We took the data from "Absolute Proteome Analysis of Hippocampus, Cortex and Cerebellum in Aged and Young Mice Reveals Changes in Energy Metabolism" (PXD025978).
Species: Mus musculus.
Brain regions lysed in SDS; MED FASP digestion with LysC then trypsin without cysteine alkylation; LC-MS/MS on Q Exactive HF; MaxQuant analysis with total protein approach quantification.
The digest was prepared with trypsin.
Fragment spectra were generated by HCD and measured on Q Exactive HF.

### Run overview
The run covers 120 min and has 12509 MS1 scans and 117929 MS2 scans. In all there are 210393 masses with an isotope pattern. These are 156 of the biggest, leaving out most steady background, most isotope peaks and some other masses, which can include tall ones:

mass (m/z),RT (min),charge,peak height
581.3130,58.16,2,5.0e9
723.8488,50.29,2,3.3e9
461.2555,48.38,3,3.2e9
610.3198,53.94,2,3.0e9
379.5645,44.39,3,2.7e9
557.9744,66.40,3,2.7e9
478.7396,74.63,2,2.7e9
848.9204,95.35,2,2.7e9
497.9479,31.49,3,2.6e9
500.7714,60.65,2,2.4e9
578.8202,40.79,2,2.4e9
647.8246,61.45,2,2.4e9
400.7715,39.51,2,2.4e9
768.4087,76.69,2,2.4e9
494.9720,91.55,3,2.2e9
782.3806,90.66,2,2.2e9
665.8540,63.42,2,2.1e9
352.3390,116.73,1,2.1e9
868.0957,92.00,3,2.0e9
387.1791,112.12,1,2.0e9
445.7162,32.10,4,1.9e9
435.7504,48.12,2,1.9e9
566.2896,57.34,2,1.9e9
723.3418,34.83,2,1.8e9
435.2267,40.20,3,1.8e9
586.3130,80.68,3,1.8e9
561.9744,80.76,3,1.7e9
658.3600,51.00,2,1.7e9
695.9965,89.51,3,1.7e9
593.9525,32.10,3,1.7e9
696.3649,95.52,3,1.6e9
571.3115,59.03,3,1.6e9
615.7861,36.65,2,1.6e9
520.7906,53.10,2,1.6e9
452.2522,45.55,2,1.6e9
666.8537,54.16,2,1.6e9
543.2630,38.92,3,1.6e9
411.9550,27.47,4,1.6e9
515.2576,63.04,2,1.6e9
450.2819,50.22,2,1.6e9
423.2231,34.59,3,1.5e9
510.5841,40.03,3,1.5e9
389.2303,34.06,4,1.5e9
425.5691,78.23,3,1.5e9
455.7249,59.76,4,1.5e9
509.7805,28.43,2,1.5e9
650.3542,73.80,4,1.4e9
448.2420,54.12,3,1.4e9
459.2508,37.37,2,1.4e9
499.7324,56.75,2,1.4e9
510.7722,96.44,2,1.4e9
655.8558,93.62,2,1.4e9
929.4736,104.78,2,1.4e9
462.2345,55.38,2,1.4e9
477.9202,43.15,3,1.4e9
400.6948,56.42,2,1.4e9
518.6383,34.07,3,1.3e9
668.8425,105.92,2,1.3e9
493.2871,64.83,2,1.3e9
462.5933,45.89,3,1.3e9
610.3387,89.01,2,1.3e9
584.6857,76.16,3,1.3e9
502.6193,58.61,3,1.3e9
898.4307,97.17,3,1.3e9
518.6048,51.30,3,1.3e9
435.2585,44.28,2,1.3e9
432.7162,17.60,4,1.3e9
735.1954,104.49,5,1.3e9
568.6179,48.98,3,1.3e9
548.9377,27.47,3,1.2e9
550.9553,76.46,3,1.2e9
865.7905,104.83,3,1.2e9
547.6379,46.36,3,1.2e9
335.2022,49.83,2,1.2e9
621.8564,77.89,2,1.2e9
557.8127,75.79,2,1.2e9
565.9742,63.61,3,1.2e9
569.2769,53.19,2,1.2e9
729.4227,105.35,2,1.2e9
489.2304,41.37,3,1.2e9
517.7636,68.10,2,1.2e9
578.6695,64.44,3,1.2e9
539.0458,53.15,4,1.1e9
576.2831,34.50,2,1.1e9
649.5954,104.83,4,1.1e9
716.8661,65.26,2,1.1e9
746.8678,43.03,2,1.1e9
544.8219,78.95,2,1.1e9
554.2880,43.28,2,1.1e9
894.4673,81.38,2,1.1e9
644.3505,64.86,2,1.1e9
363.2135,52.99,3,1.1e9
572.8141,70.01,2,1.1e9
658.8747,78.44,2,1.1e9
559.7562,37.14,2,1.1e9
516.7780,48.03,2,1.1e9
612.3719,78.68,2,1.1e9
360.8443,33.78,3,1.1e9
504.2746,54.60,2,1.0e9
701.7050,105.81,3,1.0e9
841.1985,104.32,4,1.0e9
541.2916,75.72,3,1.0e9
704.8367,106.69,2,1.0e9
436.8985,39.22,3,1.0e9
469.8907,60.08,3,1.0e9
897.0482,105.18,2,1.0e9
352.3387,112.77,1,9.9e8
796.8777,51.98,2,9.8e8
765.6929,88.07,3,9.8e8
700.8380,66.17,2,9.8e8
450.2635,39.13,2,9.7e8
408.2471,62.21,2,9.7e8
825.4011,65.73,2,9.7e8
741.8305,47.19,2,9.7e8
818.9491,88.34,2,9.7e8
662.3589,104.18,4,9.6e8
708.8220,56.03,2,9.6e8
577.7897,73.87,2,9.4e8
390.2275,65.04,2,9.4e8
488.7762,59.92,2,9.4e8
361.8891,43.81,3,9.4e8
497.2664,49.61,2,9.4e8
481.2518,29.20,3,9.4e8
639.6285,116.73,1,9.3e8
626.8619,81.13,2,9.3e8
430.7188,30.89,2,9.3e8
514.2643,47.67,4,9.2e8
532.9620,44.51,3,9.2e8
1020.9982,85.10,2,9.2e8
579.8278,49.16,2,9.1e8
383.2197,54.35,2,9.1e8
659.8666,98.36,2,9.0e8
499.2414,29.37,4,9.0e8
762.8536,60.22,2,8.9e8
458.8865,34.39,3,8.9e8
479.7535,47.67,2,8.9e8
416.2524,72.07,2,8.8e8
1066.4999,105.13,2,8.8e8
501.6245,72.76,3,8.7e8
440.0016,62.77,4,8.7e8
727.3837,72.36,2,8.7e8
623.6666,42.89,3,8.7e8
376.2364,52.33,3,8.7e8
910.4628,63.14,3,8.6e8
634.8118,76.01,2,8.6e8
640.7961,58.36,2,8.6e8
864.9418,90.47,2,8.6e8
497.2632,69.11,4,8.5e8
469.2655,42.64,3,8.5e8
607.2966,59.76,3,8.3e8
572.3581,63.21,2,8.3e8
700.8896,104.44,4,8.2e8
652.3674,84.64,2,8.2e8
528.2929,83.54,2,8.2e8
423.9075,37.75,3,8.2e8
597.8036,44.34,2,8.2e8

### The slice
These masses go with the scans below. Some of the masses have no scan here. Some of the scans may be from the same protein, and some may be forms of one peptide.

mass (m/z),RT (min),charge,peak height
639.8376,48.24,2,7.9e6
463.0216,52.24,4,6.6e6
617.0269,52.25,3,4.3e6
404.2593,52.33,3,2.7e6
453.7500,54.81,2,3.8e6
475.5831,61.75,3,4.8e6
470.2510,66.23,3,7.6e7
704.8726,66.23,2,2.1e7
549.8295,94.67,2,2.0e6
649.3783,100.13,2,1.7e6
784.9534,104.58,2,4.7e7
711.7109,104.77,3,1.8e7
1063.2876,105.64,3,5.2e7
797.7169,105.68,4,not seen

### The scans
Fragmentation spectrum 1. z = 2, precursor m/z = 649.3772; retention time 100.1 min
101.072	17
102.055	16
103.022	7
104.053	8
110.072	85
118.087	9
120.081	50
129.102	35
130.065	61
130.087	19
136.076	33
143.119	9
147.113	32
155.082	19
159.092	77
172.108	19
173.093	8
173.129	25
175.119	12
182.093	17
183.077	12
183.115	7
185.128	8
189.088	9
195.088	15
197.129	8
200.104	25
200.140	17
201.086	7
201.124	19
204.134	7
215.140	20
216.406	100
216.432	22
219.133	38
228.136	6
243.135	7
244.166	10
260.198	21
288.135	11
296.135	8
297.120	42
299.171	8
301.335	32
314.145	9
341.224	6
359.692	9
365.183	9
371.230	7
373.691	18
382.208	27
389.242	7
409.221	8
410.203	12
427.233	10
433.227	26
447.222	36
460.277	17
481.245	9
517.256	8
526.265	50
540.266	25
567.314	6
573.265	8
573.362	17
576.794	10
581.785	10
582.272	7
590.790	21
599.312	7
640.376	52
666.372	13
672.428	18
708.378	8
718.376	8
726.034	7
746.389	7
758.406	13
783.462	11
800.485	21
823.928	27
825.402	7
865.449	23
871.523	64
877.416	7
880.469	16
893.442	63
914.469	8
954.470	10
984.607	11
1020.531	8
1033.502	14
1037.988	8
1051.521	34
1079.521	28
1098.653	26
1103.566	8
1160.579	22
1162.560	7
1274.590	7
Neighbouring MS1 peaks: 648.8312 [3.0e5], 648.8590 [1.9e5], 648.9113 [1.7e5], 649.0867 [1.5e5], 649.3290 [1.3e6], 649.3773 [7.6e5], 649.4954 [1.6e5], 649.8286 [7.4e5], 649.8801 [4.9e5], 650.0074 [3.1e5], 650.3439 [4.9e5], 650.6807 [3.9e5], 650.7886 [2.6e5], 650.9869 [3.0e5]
Best hit: QANIAQVLAELK
Probability: 99%
Close rivals: none
Fragment assignments:
m/z 871.523: y(8)
m/z 640.376: precursor-H2O(2+)
m/z 297.120: b(3)-NH3
m/z 129.102: y(1)-H2O
m/z 147.113: y(1)
m/z 1098.653: y(10)
m/z 200.104: b(2)
m/z 260.198: y(2)
m/z 800.485: y(7)
m/z 172.108: a(2)
m/z 130.087: y(1)-NH3
m/z 672.428: y(6)
m/z 101.072: a(1)
m/z 182.093: b(2)-H2O
m/z 573.362: y(5)
m/z 460.277: y(4)
m/z 102.055: E immonium
m/z 410.203: b(4)-NH3
m/z 183.077: b(2)-NH3
m/z 783.462: y(7)-NH3
m/z 984.607: y(9)
m/z 427.233: b(4)
m/z 481.245: b(5)-NH3
m/z 314.145: b(3)
m/z 299.171: internal ANI
m/z 1020.531: b(10)-H2O
m/z 296.135: b(3)-H2O
m/z 708.378: b(7)-NH3
m/z 409.221: b(4)-H2O
m/z 371.230: y(3)-H2O
m/z 389.242: y(3)

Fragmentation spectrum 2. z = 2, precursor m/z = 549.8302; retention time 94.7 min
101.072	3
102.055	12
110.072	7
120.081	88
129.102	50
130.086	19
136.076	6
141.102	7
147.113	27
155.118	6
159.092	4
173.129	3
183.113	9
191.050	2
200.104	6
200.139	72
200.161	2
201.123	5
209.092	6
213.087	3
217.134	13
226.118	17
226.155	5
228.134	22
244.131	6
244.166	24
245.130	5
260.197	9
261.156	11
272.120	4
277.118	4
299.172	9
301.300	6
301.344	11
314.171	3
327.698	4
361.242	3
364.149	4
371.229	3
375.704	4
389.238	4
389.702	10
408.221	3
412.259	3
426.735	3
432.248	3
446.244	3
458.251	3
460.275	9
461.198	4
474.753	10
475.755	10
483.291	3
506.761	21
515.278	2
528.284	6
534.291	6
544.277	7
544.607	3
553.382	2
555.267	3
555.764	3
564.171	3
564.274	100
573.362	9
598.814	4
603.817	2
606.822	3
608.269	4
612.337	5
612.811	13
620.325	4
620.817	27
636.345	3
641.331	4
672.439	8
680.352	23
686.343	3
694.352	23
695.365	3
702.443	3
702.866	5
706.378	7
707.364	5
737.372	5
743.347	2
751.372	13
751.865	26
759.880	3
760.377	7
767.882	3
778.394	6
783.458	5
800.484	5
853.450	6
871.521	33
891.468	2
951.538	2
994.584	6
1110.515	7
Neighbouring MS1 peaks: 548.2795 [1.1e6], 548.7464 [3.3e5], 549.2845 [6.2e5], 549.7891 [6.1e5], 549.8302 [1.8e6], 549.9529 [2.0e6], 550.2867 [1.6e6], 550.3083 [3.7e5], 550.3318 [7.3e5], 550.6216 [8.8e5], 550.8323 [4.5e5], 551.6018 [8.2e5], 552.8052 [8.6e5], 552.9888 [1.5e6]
Against scan 1, the neutral mass is about 199.09 Da lighter. Shared peaks include that scan's y(1), y(2), y(3), y(4), y(5), y(6), y(7) and y(8). Shifted by that mass: scan 1's b(4) to 228.134 (b(2) here).
Best hit: NIAQVLAELK
Probability: 99%
Close rivals: none
Fragment assignments:
m/z 200.139: a(2)
m/z 129.102: y(1)-H2O
m/z 871.521: y(8)
m/z 147.113: y(1)
m/z 228.134: b(2)
m/z 130.086: y(1)-NH3
m/z 102.055: E immonium
m/z 299.172: b(3)
m/z 260.197: y(2)
m/z 460.275: y(4)
m/z 573.362: y(5)
m/z 672.439: y(6)
m/z 783.458: y(7)-NH3
m/z 800.484: y(7)
m/z 389.238: y(3)
m/z 371.229: y(3)-H2O
m/z 101.072: Q immonium
m/z 314.171: internal LAE
m/z 412.259: internal IAQV

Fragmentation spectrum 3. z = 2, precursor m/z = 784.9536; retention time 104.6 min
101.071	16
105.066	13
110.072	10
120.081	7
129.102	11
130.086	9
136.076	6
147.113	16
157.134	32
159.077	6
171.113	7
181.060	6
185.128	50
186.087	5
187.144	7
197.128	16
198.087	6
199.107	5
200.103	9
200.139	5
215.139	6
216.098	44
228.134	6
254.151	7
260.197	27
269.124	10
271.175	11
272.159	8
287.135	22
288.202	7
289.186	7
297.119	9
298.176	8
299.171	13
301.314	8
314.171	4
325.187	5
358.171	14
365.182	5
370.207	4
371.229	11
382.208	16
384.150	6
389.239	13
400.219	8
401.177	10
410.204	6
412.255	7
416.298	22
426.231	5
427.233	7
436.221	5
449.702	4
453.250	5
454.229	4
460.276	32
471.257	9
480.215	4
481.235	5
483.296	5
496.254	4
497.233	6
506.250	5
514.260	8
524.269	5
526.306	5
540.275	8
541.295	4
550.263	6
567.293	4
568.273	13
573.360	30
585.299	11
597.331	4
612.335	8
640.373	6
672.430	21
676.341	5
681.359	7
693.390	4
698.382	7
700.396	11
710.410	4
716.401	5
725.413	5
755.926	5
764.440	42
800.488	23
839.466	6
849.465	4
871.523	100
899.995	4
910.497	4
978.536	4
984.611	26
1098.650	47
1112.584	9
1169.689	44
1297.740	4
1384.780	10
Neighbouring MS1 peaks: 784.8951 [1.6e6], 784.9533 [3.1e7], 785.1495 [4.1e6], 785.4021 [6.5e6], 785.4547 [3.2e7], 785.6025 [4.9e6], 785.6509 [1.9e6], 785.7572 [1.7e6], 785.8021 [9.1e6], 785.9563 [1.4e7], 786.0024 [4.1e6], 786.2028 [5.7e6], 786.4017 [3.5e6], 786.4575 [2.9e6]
Against scan 1, this peptide measures about 271.15 Da heavier. The peaks in common include scan 1's y(3), y(4), y(5), y(6), y(7), y(8), y(9) and y(10). Shifted by that mass: that scan's b(2) to 471.257 (b(5) here), b(3) to 585.299 (b(6) here), b(4) to 698.382 (b(7) here).
Best hit: LASQANIAQVLAELK
Probability: 99%
Close rivals: none
Fragment assignments:
m/z 871.523: y(8)
m/z 185.128: b(2)
m/z 1098.650: y(10)
m/z 216.098: internal SQ
m/z 1169.689: y(11)
m/z 460.276: y(4)
m/z 157.134: a(2)
m/z 573.360: y(5)
m/z 260.197: y(2)
m/z 984.611: y(9)
m/z 800.488: y(7)
m/z 287.135: internal ASQ
m/z 672.430: y(6)
m/z 147.113: y(1)
m/z 101.071: Q immonium
m/z 382.208: b(4)-H2O
m/z 358.171: internal ASQA
m/z 299.171: internal ANI
m/z 568.273: b(6)-NH3
m/z 389.239: y(3)
m/z 129.102: y(1)-H2O
m/z 585.299: b(6)
m/z 371.229: y(3)-H2O
m/z 269.124: internal ASQ-H2O
m/z 1384.780: y(13)
m/z 401.177: internal SQAN
m/z 471.257: b(5)
m/z 130.086: y(1)-NH3
m/z 200.103: internal QA
m/z 272.159: b(3)
m/z 400.219: b(4)
m/z 427.233: internal QANI
m/z 698.382: b(7)
m/z 412.255: internal IAQV
m/z 681.359: b(7)-NH3
m/z 254.151: b(3)-H2O
m/z 228.134: internal NI
m/z 198.087: internal SQ-H2O
m/z 640.373: y(12)-H2O(2+)
m/z 159.077: internal AS
m/z 186.087: internal AN
m/z 453.250: b(5)-H2O
m/z 200.139: internal NI-CO
m/z 978.536: b(10)-H2O
m/z 567.293: b(6)-H2O
m/z 1297.740: y(12)
m/z 370.207: internal ANIA
m/z 314.171: internal LAE
m/z 454.229: b(5)-NH3

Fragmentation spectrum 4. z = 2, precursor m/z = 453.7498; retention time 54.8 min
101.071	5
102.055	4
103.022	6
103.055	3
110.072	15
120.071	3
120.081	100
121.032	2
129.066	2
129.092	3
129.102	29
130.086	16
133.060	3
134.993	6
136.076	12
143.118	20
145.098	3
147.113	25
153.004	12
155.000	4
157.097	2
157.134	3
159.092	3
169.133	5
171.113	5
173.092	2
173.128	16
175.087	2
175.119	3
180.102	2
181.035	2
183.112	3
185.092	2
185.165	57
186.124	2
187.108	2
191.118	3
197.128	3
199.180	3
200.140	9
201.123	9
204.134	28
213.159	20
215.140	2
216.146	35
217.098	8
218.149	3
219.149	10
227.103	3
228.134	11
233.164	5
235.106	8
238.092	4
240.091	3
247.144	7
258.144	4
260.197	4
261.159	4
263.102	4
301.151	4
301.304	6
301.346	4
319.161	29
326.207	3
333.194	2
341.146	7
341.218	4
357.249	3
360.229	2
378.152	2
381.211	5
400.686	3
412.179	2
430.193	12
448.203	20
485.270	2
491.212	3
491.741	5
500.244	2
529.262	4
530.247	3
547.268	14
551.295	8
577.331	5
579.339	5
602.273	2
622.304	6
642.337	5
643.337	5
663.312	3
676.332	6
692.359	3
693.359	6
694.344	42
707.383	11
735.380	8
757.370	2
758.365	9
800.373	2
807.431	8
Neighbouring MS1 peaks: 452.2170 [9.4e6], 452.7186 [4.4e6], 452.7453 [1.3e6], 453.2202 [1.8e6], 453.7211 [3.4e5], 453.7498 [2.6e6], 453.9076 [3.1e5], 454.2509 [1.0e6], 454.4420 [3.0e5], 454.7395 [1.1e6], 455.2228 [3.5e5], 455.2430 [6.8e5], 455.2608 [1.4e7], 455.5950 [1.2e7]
Best hit: VLFVEDGK
Probability: 99%
Close rivals: none
Fragment assignments:
m/z 120.081: F immonium
m/z 185.165: a(2)
m/z 694.344: y(6)
m/z 319.161: y(3)
m/z 129.102: y(1)-H2O
m/z 204.134: y(2)
m/z 147.113: y(1)
m/z 448.203: y(4)
m/z 213.159: b(2)
m/z 130.086: y(1)-NH3
m/z 547.268: y(5)
m/z 430.193: y(4)-H2O
m/z 219.149: internal FV-CO
m/z 807.431: y(7)
m/z 247.144: internal FV
m/z 676.332: y(6)-H2O
m/z 233.164: internal LF-CO
m/z 529.262: y(5)-H2O
m/z 261.159: internal LF
m/z 301.151: y(3)-H2O
m/z 102.055: E immonium
m/z 491.212: internal FVED
m/z 530.247: y(5)-NH3
m/z 360.229: b(3)
m/z 186.124: y(2)-H2O
m/z 187.108: y(2)-NH3

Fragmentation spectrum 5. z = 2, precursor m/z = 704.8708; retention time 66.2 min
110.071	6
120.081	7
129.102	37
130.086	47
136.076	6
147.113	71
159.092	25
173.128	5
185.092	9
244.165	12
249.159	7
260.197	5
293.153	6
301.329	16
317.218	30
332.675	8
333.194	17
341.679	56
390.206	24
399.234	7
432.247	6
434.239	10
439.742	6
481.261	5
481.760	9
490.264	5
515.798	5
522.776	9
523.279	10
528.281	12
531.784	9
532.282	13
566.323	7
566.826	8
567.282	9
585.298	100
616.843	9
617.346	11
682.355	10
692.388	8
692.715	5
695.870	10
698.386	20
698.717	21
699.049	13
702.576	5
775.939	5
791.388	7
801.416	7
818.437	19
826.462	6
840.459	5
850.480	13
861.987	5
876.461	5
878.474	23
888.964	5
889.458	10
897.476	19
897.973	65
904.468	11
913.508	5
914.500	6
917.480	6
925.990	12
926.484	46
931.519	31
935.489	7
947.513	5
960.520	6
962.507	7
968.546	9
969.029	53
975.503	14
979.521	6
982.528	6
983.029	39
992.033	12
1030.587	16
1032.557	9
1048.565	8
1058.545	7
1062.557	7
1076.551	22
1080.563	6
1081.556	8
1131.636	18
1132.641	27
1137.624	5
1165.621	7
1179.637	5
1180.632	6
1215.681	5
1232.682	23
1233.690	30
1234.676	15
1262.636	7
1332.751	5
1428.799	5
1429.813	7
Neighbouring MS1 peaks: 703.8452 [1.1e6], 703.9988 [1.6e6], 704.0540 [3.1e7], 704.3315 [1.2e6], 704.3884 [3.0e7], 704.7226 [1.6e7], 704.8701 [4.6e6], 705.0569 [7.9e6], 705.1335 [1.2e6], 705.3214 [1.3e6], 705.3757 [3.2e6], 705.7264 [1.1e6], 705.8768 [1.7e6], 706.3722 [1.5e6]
Best hit: MERQVFLATWK
Probability: 95%
Close rivals: none
Fragment assignments:
m/z 147.113: y(1)
m/z 130.086: y(1)-NH3
m/z 129.102: y(1)-H2O
m/z 159.092: W immonium
m/z 1076.551: b(9)
m/z 1131.636: y(9)-NH3
m/z 333.194: y(2)
m/z 975.503: b(8)
m/z 904.468: b(7)
m/z 695.870: precursor-H2O(2+)
m/z 434.239: y(3)
m/z 1048.565: a(9)
m/z 566.826: y(9)-NH3(2+) isotope
m/z 791.388: b(6)
m/z 120.081: F immonium
m/z 566.323: y(9)-NH3(2+)
m/z 1262.636: b(10)
m/z 1058.545: b(9)-H2O
m/z 947.513: a(8)

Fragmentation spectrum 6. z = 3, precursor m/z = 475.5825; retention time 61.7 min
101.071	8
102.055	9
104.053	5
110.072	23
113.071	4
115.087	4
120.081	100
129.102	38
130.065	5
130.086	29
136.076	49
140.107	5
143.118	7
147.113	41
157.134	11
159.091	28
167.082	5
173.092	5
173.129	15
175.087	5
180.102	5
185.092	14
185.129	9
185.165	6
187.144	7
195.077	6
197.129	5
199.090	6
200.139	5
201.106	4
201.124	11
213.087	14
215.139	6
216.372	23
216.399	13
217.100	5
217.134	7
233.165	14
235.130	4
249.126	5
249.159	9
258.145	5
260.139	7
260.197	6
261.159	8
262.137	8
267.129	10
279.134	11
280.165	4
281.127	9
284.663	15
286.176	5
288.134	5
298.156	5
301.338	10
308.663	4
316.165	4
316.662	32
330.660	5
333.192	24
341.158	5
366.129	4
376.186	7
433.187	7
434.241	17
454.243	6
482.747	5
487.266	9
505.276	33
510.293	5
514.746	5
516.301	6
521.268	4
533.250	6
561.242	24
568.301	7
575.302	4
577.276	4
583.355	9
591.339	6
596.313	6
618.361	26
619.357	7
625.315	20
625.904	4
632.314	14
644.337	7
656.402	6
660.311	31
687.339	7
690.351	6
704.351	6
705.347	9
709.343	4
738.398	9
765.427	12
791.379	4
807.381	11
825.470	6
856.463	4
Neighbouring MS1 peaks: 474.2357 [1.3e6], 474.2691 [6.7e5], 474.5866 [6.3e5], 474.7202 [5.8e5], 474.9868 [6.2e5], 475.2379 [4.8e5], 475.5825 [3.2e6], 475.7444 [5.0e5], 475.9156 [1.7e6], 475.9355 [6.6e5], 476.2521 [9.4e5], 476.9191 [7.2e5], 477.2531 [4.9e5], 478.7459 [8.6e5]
Compared with scan 5, the neutral mass is about 16.00 Da heavier. Shared peaks include scan 5's y(1), y(2) and y(3). Moved by the same mass: that scan's b(6) to 807.381.
Best hit: M[+15.9949]ERQVFLATWK
Probability: 99%
Close rivals: none
Fragment assignments:
m/z 120.081: F immonium
m/z 147.113: y(1)
m/z 129.102: y(1)-H2O
m/z 505.276: y(4)
m/z 660.311: b(5)
m/z 130.086: y(1)-NH3
m/z 159.091: W immonium
m/z 618.361: y(5)
m/z 561.242: b(4)
m/z 333.192: y(2)
m/z 434.241: y(3)
m/z 632.314: a(5)
m/z 213.087: b(2)-CH4SO
m/z 765.427: y(6)
m/z 807.381: b(6)
m/z 102.055: E immonium
m/z 487.266: y(4)-H2O
m/z 281.127: b(4)(2+)
m/z 101.071: Q immonium
m/z 433.187: b(3)
m/z 596.313: b(5)-CH4SO
m/z 533.250: a(4)
m/z 104.053: M immonium
m/z 330.660: b(5)(2+)
m/z 286.176: internal LAT
m/z 217.100: b(3)(2+)
m/z 856.463: b(7)-CH4SO
m/z 316.165: y(2)-NH3

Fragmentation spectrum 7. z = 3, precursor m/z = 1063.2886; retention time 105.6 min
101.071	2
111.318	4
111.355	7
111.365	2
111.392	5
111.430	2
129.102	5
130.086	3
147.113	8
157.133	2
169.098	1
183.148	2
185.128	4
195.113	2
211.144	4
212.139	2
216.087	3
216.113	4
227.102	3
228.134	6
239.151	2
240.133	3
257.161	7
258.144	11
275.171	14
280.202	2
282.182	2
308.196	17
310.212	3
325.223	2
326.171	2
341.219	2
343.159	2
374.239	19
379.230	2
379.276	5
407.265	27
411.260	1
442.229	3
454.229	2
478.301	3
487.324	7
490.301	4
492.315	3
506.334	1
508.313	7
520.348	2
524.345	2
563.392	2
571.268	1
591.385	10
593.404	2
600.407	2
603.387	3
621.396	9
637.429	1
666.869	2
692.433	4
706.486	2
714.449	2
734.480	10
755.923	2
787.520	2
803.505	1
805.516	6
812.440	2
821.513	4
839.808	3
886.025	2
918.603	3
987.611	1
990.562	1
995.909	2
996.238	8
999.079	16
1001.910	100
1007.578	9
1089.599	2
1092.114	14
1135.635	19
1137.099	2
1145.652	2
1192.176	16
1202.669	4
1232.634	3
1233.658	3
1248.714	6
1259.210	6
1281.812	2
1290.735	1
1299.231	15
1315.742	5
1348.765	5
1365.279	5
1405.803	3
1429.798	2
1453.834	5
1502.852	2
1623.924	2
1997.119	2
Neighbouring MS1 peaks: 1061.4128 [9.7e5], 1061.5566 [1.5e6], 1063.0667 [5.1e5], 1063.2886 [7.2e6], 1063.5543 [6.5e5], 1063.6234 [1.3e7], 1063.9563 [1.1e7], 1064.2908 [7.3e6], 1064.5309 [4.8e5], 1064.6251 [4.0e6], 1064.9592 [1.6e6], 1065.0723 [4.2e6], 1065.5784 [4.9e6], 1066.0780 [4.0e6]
Best hit: LAPPLVTLLSGEPEVQYVALRNINLIVQK
Probability: 99%
Close rivals: none
Fragment assignments:
m/z 1001.910: y(27)(3+)
m/z 407.265: internal PPLV
m/z 1135.635: y(20)(2+)
m/z 374.239: y(3)
m/z 308.196: internal PPL
m/z 1192.176: y(21)(2+)
m/z 999.079: y(17)(2+)
m/z 1299.231: y(23)(2+)
m/z 275.171: y(2)
m/z 1092.114: y(19)(2+)
m/z 258.144: y(2)-NH3
m/z 591.385: b(6)
m/z 621.396: internal PPLVTL
m/z 147.113: y(1)
m/z 257.161: y(2)-H2O
m/z 508.313: internal PPLVT
m/z 487.324: y(4)
m/z 1248.714: y(22)(2+)
m/z 805.516: b(8)
m/z 1348.765: y(24)(2+)
m/z 1453.834: y(26)(2+)
m/z 129.102: y(1)-H2O
m/z 692.433: b(7)
m/z 185.128: b(2)
m/z 130.086: y(1)-NH3
m/z 918.603: b(9)
m/z 310.212: internal PLV
m/z 492.315: b(5)
m/z 714.449: y(6)
m/z 563.392: a(6)
m/z 454.229: internal PEVQ
m/z 1281.812: y(11)
m/z 101.071: Q immonium
m/z 157.133: a(2)
m/z 600.407: y(5)
m/z 282.182: b(3)
m/z 341.219: internal INL
m/z 524.345: internal PLVTL
m/z 886.025: y(15)(2+)
m/z 326.171: internal PEV
m/z 379.230: b(4)
m/z 990.562: y(17)-NH3(2+)
m/z 1290.735: y(23)-NH3(2+)
m/z 987.611: b(10)-H2O
m/z 637.429: internal PLVTLL
m/z 411.260: internal PLVT

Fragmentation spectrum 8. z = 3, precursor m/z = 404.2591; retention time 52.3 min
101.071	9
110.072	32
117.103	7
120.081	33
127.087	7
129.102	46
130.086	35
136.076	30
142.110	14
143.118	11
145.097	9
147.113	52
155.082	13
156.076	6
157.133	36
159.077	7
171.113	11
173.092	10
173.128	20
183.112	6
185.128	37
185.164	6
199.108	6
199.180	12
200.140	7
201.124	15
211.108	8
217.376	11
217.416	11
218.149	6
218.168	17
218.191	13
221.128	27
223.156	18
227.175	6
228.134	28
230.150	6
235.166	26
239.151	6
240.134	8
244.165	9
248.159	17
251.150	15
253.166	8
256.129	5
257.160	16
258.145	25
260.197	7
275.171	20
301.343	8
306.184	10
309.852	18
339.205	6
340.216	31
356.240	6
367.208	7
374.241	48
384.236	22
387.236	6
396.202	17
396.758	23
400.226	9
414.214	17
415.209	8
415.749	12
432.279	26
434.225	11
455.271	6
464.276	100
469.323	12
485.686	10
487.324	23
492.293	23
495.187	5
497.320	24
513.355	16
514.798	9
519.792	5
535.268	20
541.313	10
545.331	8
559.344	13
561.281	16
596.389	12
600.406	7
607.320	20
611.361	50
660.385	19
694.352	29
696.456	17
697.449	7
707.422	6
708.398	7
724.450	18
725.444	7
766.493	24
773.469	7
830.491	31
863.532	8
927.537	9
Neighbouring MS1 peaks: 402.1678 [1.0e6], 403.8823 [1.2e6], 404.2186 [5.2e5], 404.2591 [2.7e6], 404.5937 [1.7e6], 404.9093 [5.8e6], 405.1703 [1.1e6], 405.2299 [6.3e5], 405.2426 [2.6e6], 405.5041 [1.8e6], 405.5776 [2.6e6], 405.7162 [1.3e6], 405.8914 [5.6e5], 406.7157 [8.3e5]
Against scan 7, the neutral mass is about 1977.09 Da lighter. Shared peaks include scan 7's y(1), y(2), y(3), y(4) and y(5).
Best hit: LRNINLIVQK
Probability: 99%
Close rivals: none
Fragment assignments:
m/z 147.113: y(1)
m/z 611.361: b(5)
m/z 374.241: y(3)
m/z 129.102: y(1)-H2O
m/z 130.086: y(1)-NH3
m/z 258.145: y(2)-NH3
m/z 497.320: b(4)
m/z 487.324: y(4)
m/z 384.236: b(3)
m/z 275.171: y(2)
m/z 724.450: b(6)
m/z 257.160: y(2)-H2O
m/z 469.323: a(4)
m/z 306.184: b(5)(2+)
m/z 244.165: y(4)(2+)
m/z 101.071: Q immonium
m/z 253.166: b(2)-NH3
m/z 127.087: b(2)-NH3(2+)
m/z 600.406: y(5)
m/z 367.208: b(3)-NH3
m/z 707.422: b(6)-NH3
m/z 356.240: a(3)

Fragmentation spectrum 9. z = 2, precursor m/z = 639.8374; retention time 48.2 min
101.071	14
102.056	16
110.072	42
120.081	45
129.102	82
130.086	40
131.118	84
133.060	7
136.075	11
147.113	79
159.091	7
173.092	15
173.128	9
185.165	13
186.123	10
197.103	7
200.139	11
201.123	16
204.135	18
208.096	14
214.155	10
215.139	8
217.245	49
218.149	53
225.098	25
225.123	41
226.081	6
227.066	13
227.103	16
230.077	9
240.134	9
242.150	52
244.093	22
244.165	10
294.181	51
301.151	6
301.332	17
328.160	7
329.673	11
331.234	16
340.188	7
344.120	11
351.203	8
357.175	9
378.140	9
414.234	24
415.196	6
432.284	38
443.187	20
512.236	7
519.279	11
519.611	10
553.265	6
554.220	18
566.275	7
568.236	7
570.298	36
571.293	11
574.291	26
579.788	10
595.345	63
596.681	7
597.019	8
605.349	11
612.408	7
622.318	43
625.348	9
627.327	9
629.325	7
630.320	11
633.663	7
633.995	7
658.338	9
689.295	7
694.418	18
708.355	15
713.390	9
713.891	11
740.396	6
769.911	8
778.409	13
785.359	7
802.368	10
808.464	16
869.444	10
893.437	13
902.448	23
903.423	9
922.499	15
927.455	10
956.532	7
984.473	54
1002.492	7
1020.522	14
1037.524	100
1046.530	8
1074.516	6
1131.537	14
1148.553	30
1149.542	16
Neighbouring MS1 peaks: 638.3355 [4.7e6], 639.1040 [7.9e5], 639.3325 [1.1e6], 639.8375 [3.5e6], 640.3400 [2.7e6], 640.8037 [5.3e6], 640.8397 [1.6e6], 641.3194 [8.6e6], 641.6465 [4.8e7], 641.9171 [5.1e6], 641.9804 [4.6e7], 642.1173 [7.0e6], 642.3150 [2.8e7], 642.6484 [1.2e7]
Best hit: LQN[+0.9840]NNVYTIAK
Probability: 99%
Close rivals: none
Fragment assignments:
m/z 1037.524: y(9)
m/z 129.102: y(1)-H2O
m/z 147.113: y(1)
m/z 595.345: y(5)
m/z 218.149: y(2)
m/z 242.150: b(2)
m/z 225.123: b(2)-NH3
m/z 130.086: y(1)-NH3
m/z 432.284: y(4)
m/z 1148.553: y(10)-NH3
m/z 574.291: y(10)-H2O(2+)
m/z 443.187: internal N[+0.9840]NNV
m/z 694.418: y(6)
m/z 331.234: y(3)
m/z 201.123: y(2)-NH3
m/z 808.464: y(7)
m/z 922.499: y(8)
m/z 101.071: Q immonium
m/z 200.139: y(2)-H2O
m/z 344.120: internal N[+0.9840]NN
m/z 136.075: Y immonium
m/z 214.155: a(2)
m/z 357.175: b(3)
m/z 328.160: internal NNV
m/z 568.236: b(5)-NH3

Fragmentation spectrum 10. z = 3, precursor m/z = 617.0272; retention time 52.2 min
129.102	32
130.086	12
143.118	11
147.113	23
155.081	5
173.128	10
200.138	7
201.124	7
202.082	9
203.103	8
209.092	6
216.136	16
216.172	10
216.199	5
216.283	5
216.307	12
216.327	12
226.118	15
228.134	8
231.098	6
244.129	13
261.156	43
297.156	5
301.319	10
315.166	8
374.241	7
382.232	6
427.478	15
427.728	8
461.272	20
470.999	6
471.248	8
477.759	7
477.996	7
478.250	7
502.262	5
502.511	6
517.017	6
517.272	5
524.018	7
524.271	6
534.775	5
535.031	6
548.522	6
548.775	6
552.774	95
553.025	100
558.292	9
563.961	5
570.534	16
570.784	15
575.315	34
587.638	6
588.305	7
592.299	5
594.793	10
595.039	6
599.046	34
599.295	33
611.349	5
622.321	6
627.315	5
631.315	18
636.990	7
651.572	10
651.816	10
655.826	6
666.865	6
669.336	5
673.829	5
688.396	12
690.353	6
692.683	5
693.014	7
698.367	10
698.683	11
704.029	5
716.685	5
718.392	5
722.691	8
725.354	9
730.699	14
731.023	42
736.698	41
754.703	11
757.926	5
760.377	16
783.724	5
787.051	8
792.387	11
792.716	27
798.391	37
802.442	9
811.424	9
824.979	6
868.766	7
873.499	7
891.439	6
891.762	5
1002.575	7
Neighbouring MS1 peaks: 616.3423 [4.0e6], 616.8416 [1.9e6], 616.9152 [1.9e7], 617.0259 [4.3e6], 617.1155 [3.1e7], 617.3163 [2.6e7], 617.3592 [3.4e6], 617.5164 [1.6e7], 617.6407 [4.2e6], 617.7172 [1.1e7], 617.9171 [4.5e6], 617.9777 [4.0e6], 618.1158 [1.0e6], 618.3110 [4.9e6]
Best hit: VTPRLSHANSAVVLSAVK
Probability: 60%
Close rivals: none
Fragment assignments:
m/z 129.102: y(1)-H2O
m/z 147.113: y(1)
m/z 130.086: y(1)-NH3
m/z 173.128: a(2)
m/z 802.442: b(16)(2+)
m/z 201.124: b(2)
m/z 824.979: y(16)(2+)
m/z 666.865: b(13)(2+)
m/z 611.349: precursor-NH3(3+)
m/z 757.926: b(15)-H2O(2+)

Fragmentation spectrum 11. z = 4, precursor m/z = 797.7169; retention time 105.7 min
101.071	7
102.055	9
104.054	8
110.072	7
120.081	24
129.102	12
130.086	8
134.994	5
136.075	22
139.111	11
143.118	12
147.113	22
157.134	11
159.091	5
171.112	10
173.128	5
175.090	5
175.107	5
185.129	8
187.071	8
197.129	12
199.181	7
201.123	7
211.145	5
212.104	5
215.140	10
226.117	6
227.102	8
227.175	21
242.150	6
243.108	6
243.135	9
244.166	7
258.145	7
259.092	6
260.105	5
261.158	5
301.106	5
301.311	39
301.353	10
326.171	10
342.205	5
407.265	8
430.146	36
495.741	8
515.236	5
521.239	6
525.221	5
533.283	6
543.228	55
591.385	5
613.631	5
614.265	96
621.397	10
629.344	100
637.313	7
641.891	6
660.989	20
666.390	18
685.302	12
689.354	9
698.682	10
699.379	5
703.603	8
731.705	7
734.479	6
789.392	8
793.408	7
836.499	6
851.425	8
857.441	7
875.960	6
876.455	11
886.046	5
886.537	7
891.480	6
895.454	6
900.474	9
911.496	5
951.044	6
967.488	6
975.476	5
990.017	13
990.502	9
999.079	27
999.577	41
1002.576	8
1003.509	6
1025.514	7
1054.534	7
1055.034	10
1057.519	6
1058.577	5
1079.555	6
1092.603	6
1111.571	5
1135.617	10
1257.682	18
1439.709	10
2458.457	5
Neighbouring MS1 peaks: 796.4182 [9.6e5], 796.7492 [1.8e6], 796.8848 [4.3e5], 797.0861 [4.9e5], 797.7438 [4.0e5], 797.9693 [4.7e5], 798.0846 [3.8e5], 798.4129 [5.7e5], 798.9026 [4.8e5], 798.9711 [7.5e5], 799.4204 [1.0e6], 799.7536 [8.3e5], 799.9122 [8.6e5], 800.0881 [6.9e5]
The same neutral mass as scan 7, in a different charge state and at about the same time. Recurring here: scan 7's b(2), b(6), y(1), y(17)(2+) and y(20)(2+).
Best hit: LAPPLVTLLSGEPEVQYVALRNINLIVQK
Probability: 90%
Close rivals: none
Fragment assignments:
m/z 999.577: y(17)(2+) isotope
m/z 999.079: y(17)(2+)
m/z 147.113: y(1)
m/z 136.075: Y immonium
m/z 666.390: y(17)(3+)
m/z 129.102: y(1)-H2O
m/z 157.134: a(2)
m/z 1135.617: y(20)(2+)
m/z 102.055: E immonium
m/z 130.086: y(1)-NH3
m/z 185.129: b(2)
m/z 101.071: Q immonium
m/z 244.166: y(4)(2+)
m/z 258.145: y(2)-NH3
m/z 836.499: y(14)(2+)
m/z 591.385: b(6)
m/z 886.046: y(15)(2+)

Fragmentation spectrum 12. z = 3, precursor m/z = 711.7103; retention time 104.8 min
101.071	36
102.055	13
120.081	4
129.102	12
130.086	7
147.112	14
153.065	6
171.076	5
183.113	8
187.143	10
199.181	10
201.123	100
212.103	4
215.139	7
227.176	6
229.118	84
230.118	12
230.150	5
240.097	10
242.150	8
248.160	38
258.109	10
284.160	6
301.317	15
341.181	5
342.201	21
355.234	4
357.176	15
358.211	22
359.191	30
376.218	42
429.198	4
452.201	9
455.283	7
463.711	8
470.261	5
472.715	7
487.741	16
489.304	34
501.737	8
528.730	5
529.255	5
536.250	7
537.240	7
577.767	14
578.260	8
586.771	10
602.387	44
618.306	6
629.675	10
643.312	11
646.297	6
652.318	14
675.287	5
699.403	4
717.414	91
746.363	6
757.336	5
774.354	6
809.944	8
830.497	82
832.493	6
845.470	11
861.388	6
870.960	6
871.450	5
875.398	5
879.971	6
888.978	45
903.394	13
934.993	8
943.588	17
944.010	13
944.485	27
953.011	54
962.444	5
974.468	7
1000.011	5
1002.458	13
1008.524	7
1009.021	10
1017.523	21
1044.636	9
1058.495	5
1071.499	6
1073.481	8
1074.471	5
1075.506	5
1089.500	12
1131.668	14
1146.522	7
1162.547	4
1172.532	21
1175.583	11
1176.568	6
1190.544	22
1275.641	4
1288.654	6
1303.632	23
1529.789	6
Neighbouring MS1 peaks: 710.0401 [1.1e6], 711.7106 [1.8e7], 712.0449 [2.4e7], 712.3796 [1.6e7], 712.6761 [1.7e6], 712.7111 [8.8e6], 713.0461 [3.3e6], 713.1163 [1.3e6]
Best hit: VEQSAERCVSTLLDLIQTK
Probability: 99%
Close rivals: none
Fragment assignments:
m/z 201.123: a(2)
m/z 717.414: y(6)
m/z 229.118: b(2)
m/z 830.497: y(7)
m/z 953.011: y(17)(2+)
m/z 888.978: y(16)(2+)
m/z 602.387: y(5)
m/z 376.218: y(3)
m/z 248.160: y(2)
m/z 101.071: Q immonium
m/z 489.304: y(4)
m/z 359.191: y(3)-NH3
m/z 1303.632: b(12)
m/z 358.211: y(3)-H2O
m/z 1190.544: b(11)
m/z 1017.523: y(18)(2+)
m/z 342.201: internal LLD
m/z 1172.532: b(11)-H2O
m/z 943.588: y(8)
m/z 357.176: b(3)
m/z 147.112: y(1)
m/z 1131.668: y(10)
m/z 652.318: b(12)(2+)
m/z 903.394: b(8)
m/z 944.010: y(17)-H2O(2+)
m/z 1002.458: b(9)
m/z 102.055: E immonium
m/z 1089.500: b(10)
m/z 129.102: y(1)-H2O
m/z 643.312: b(12)-H2O(2+)
m/z 845.470: y(15)(2+)
m/z 258.109: internal EQ
m/z 199.181: internal LL-CO
m/z 1009.021: y(18)-NH3(2+)
m/z 240.097: internal EQ-H2O
m/z 586.771: b(11)-H2O(2+)
m/z 187.143: internal TL-CO
m/z 452.201: b(8)(2+)
m/z 1044.636: y(9)
m/z 809.944: y(14)(2+)
m/z 242.150: internal IQ
m/z 501.737: b(9)(2+)
m/z 130.086: y(1)-NH3
m/z 455.283: internal LLDL
m/z 536.250: b(10)-H2O(2+)
m/z 215.139: internal TL
m/z 974.468: a(9)
m/z 1008.524: y(18)-H2O(2+)
m/z 227.176: internal LL
m/z 879.971: y(16)-H2O(2+)
m/z 1071.499: b(10)-H2O
m/z 230.150: y(2)-H2O
m/z 470.261: internal DLIQ
m/z 875.398: a(8)
m/z 1162.547: a(11)
m/z 355.234: internal LIQ
m/z 1275.641: a(12)
m/z 699.403: y(6)-H2O

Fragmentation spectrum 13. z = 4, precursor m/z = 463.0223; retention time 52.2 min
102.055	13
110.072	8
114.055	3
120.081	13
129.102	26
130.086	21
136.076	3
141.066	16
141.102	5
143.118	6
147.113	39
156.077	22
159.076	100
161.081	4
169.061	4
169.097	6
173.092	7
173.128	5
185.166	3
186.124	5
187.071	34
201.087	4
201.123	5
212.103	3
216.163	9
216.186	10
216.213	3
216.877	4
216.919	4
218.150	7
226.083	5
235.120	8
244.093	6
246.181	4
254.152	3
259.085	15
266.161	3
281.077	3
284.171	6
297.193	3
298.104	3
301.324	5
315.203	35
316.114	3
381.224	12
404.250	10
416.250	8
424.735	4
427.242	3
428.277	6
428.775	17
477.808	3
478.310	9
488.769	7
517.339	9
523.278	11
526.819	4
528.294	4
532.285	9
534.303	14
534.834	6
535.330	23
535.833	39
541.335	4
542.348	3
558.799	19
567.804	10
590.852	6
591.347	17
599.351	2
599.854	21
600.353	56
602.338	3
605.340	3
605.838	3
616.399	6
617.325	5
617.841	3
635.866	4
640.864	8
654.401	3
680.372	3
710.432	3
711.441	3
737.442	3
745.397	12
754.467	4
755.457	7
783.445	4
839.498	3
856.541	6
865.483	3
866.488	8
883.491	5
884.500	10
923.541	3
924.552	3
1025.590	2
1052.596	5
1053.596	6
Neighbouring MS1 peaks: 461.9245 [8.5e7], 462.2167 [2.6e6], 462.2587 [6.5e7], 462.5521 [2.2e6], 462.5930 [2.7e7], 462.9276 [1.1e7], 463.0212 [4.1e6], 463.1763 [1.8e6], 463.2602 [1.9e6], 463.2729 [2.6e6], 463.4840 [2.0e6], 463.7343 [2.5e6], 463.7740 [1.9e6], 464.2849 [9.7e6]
Best hit: VTPRLSHANSAVVLSAVK
Probability: 99%
Close rivals: none
Fragment assignments:
m/z 147.113: y(1)
m/z 129.102: y(1)-H2O
m/z 130.086: y(1)-NH3
m/z 558.799: b(11)-H2O(2+)
m/z 523.278: b(10)-H2O(2+)
m/z 567.804: b(11)(2+)
m/z 404.250: y(4)
m/z 517.339: y(5)
m/z 532.285: b(10)(2+)
m/z 110.072: H immonium
m/z 488.769: b(9)(2+)
m/z 616.399: y(6)
m/z 173.128: a(2)
m/z 201.123: b(2)
m/z 246.181: y(2)

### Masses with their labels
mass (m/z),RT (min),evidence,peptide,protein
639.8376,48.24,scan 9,LQN[+0.9840]NNVYTIAK,Ap2b1
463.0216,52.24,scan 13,VTPRLSHANSAVVLSAVK,Ap2b1 (or a close relative)
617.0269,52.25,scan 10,VTPRLSHANSAVVLSAVK (uncertain),"Ap2b1 (or a close relative), if the peptide is right"
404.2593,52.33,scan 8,LRNINLIVQK,Ap2b1 (or a close relative)
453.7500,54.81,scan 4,VLFVEDGK,Ap2b1 (or a close relative)
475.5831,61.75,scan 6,M[+15.9949]ERQVFLATWK,Ap2b1
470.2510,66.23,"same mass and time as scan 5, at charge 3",MERQVFLATWK,Ap2b1
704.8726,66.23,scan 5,MERQVFLATWK,Ap2b1
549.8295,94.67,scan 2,NIAQVLAELK,Ap2b1 (or a close relative)
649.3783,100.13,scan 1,QANIAQVLAELK,Ap2b1 (or a close relative)
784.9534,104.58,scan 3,LASQANIAQVLAELK,Ap2b1 (or a close relative)
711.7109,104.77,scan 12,VEQSAERCVSTLLDLIQTK,Ap2b1 (or a close relative)
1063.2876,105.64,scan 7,LAPPLVTLLSGEPEVQYVALRNINLIVQK,Ap2b1
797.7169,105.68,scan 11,LAPPLVTLLSGEPEVQYVALRNINLIVQK,Ap2b1

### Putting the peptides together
- Scans 1, 2, 3, 4, 5, 6, 7, 8, 9, 11, 12 and 13: 10 peptides of AP-2 complex subunit beta (Ap2b1, Q9DBG3). These scans cover residues 244-261, 284-312, 345-359, 384-402, 824-842 and 868-878 of its 937 residues. 7 of the peptides could also come from a close relative. Scan 10 may belong here too.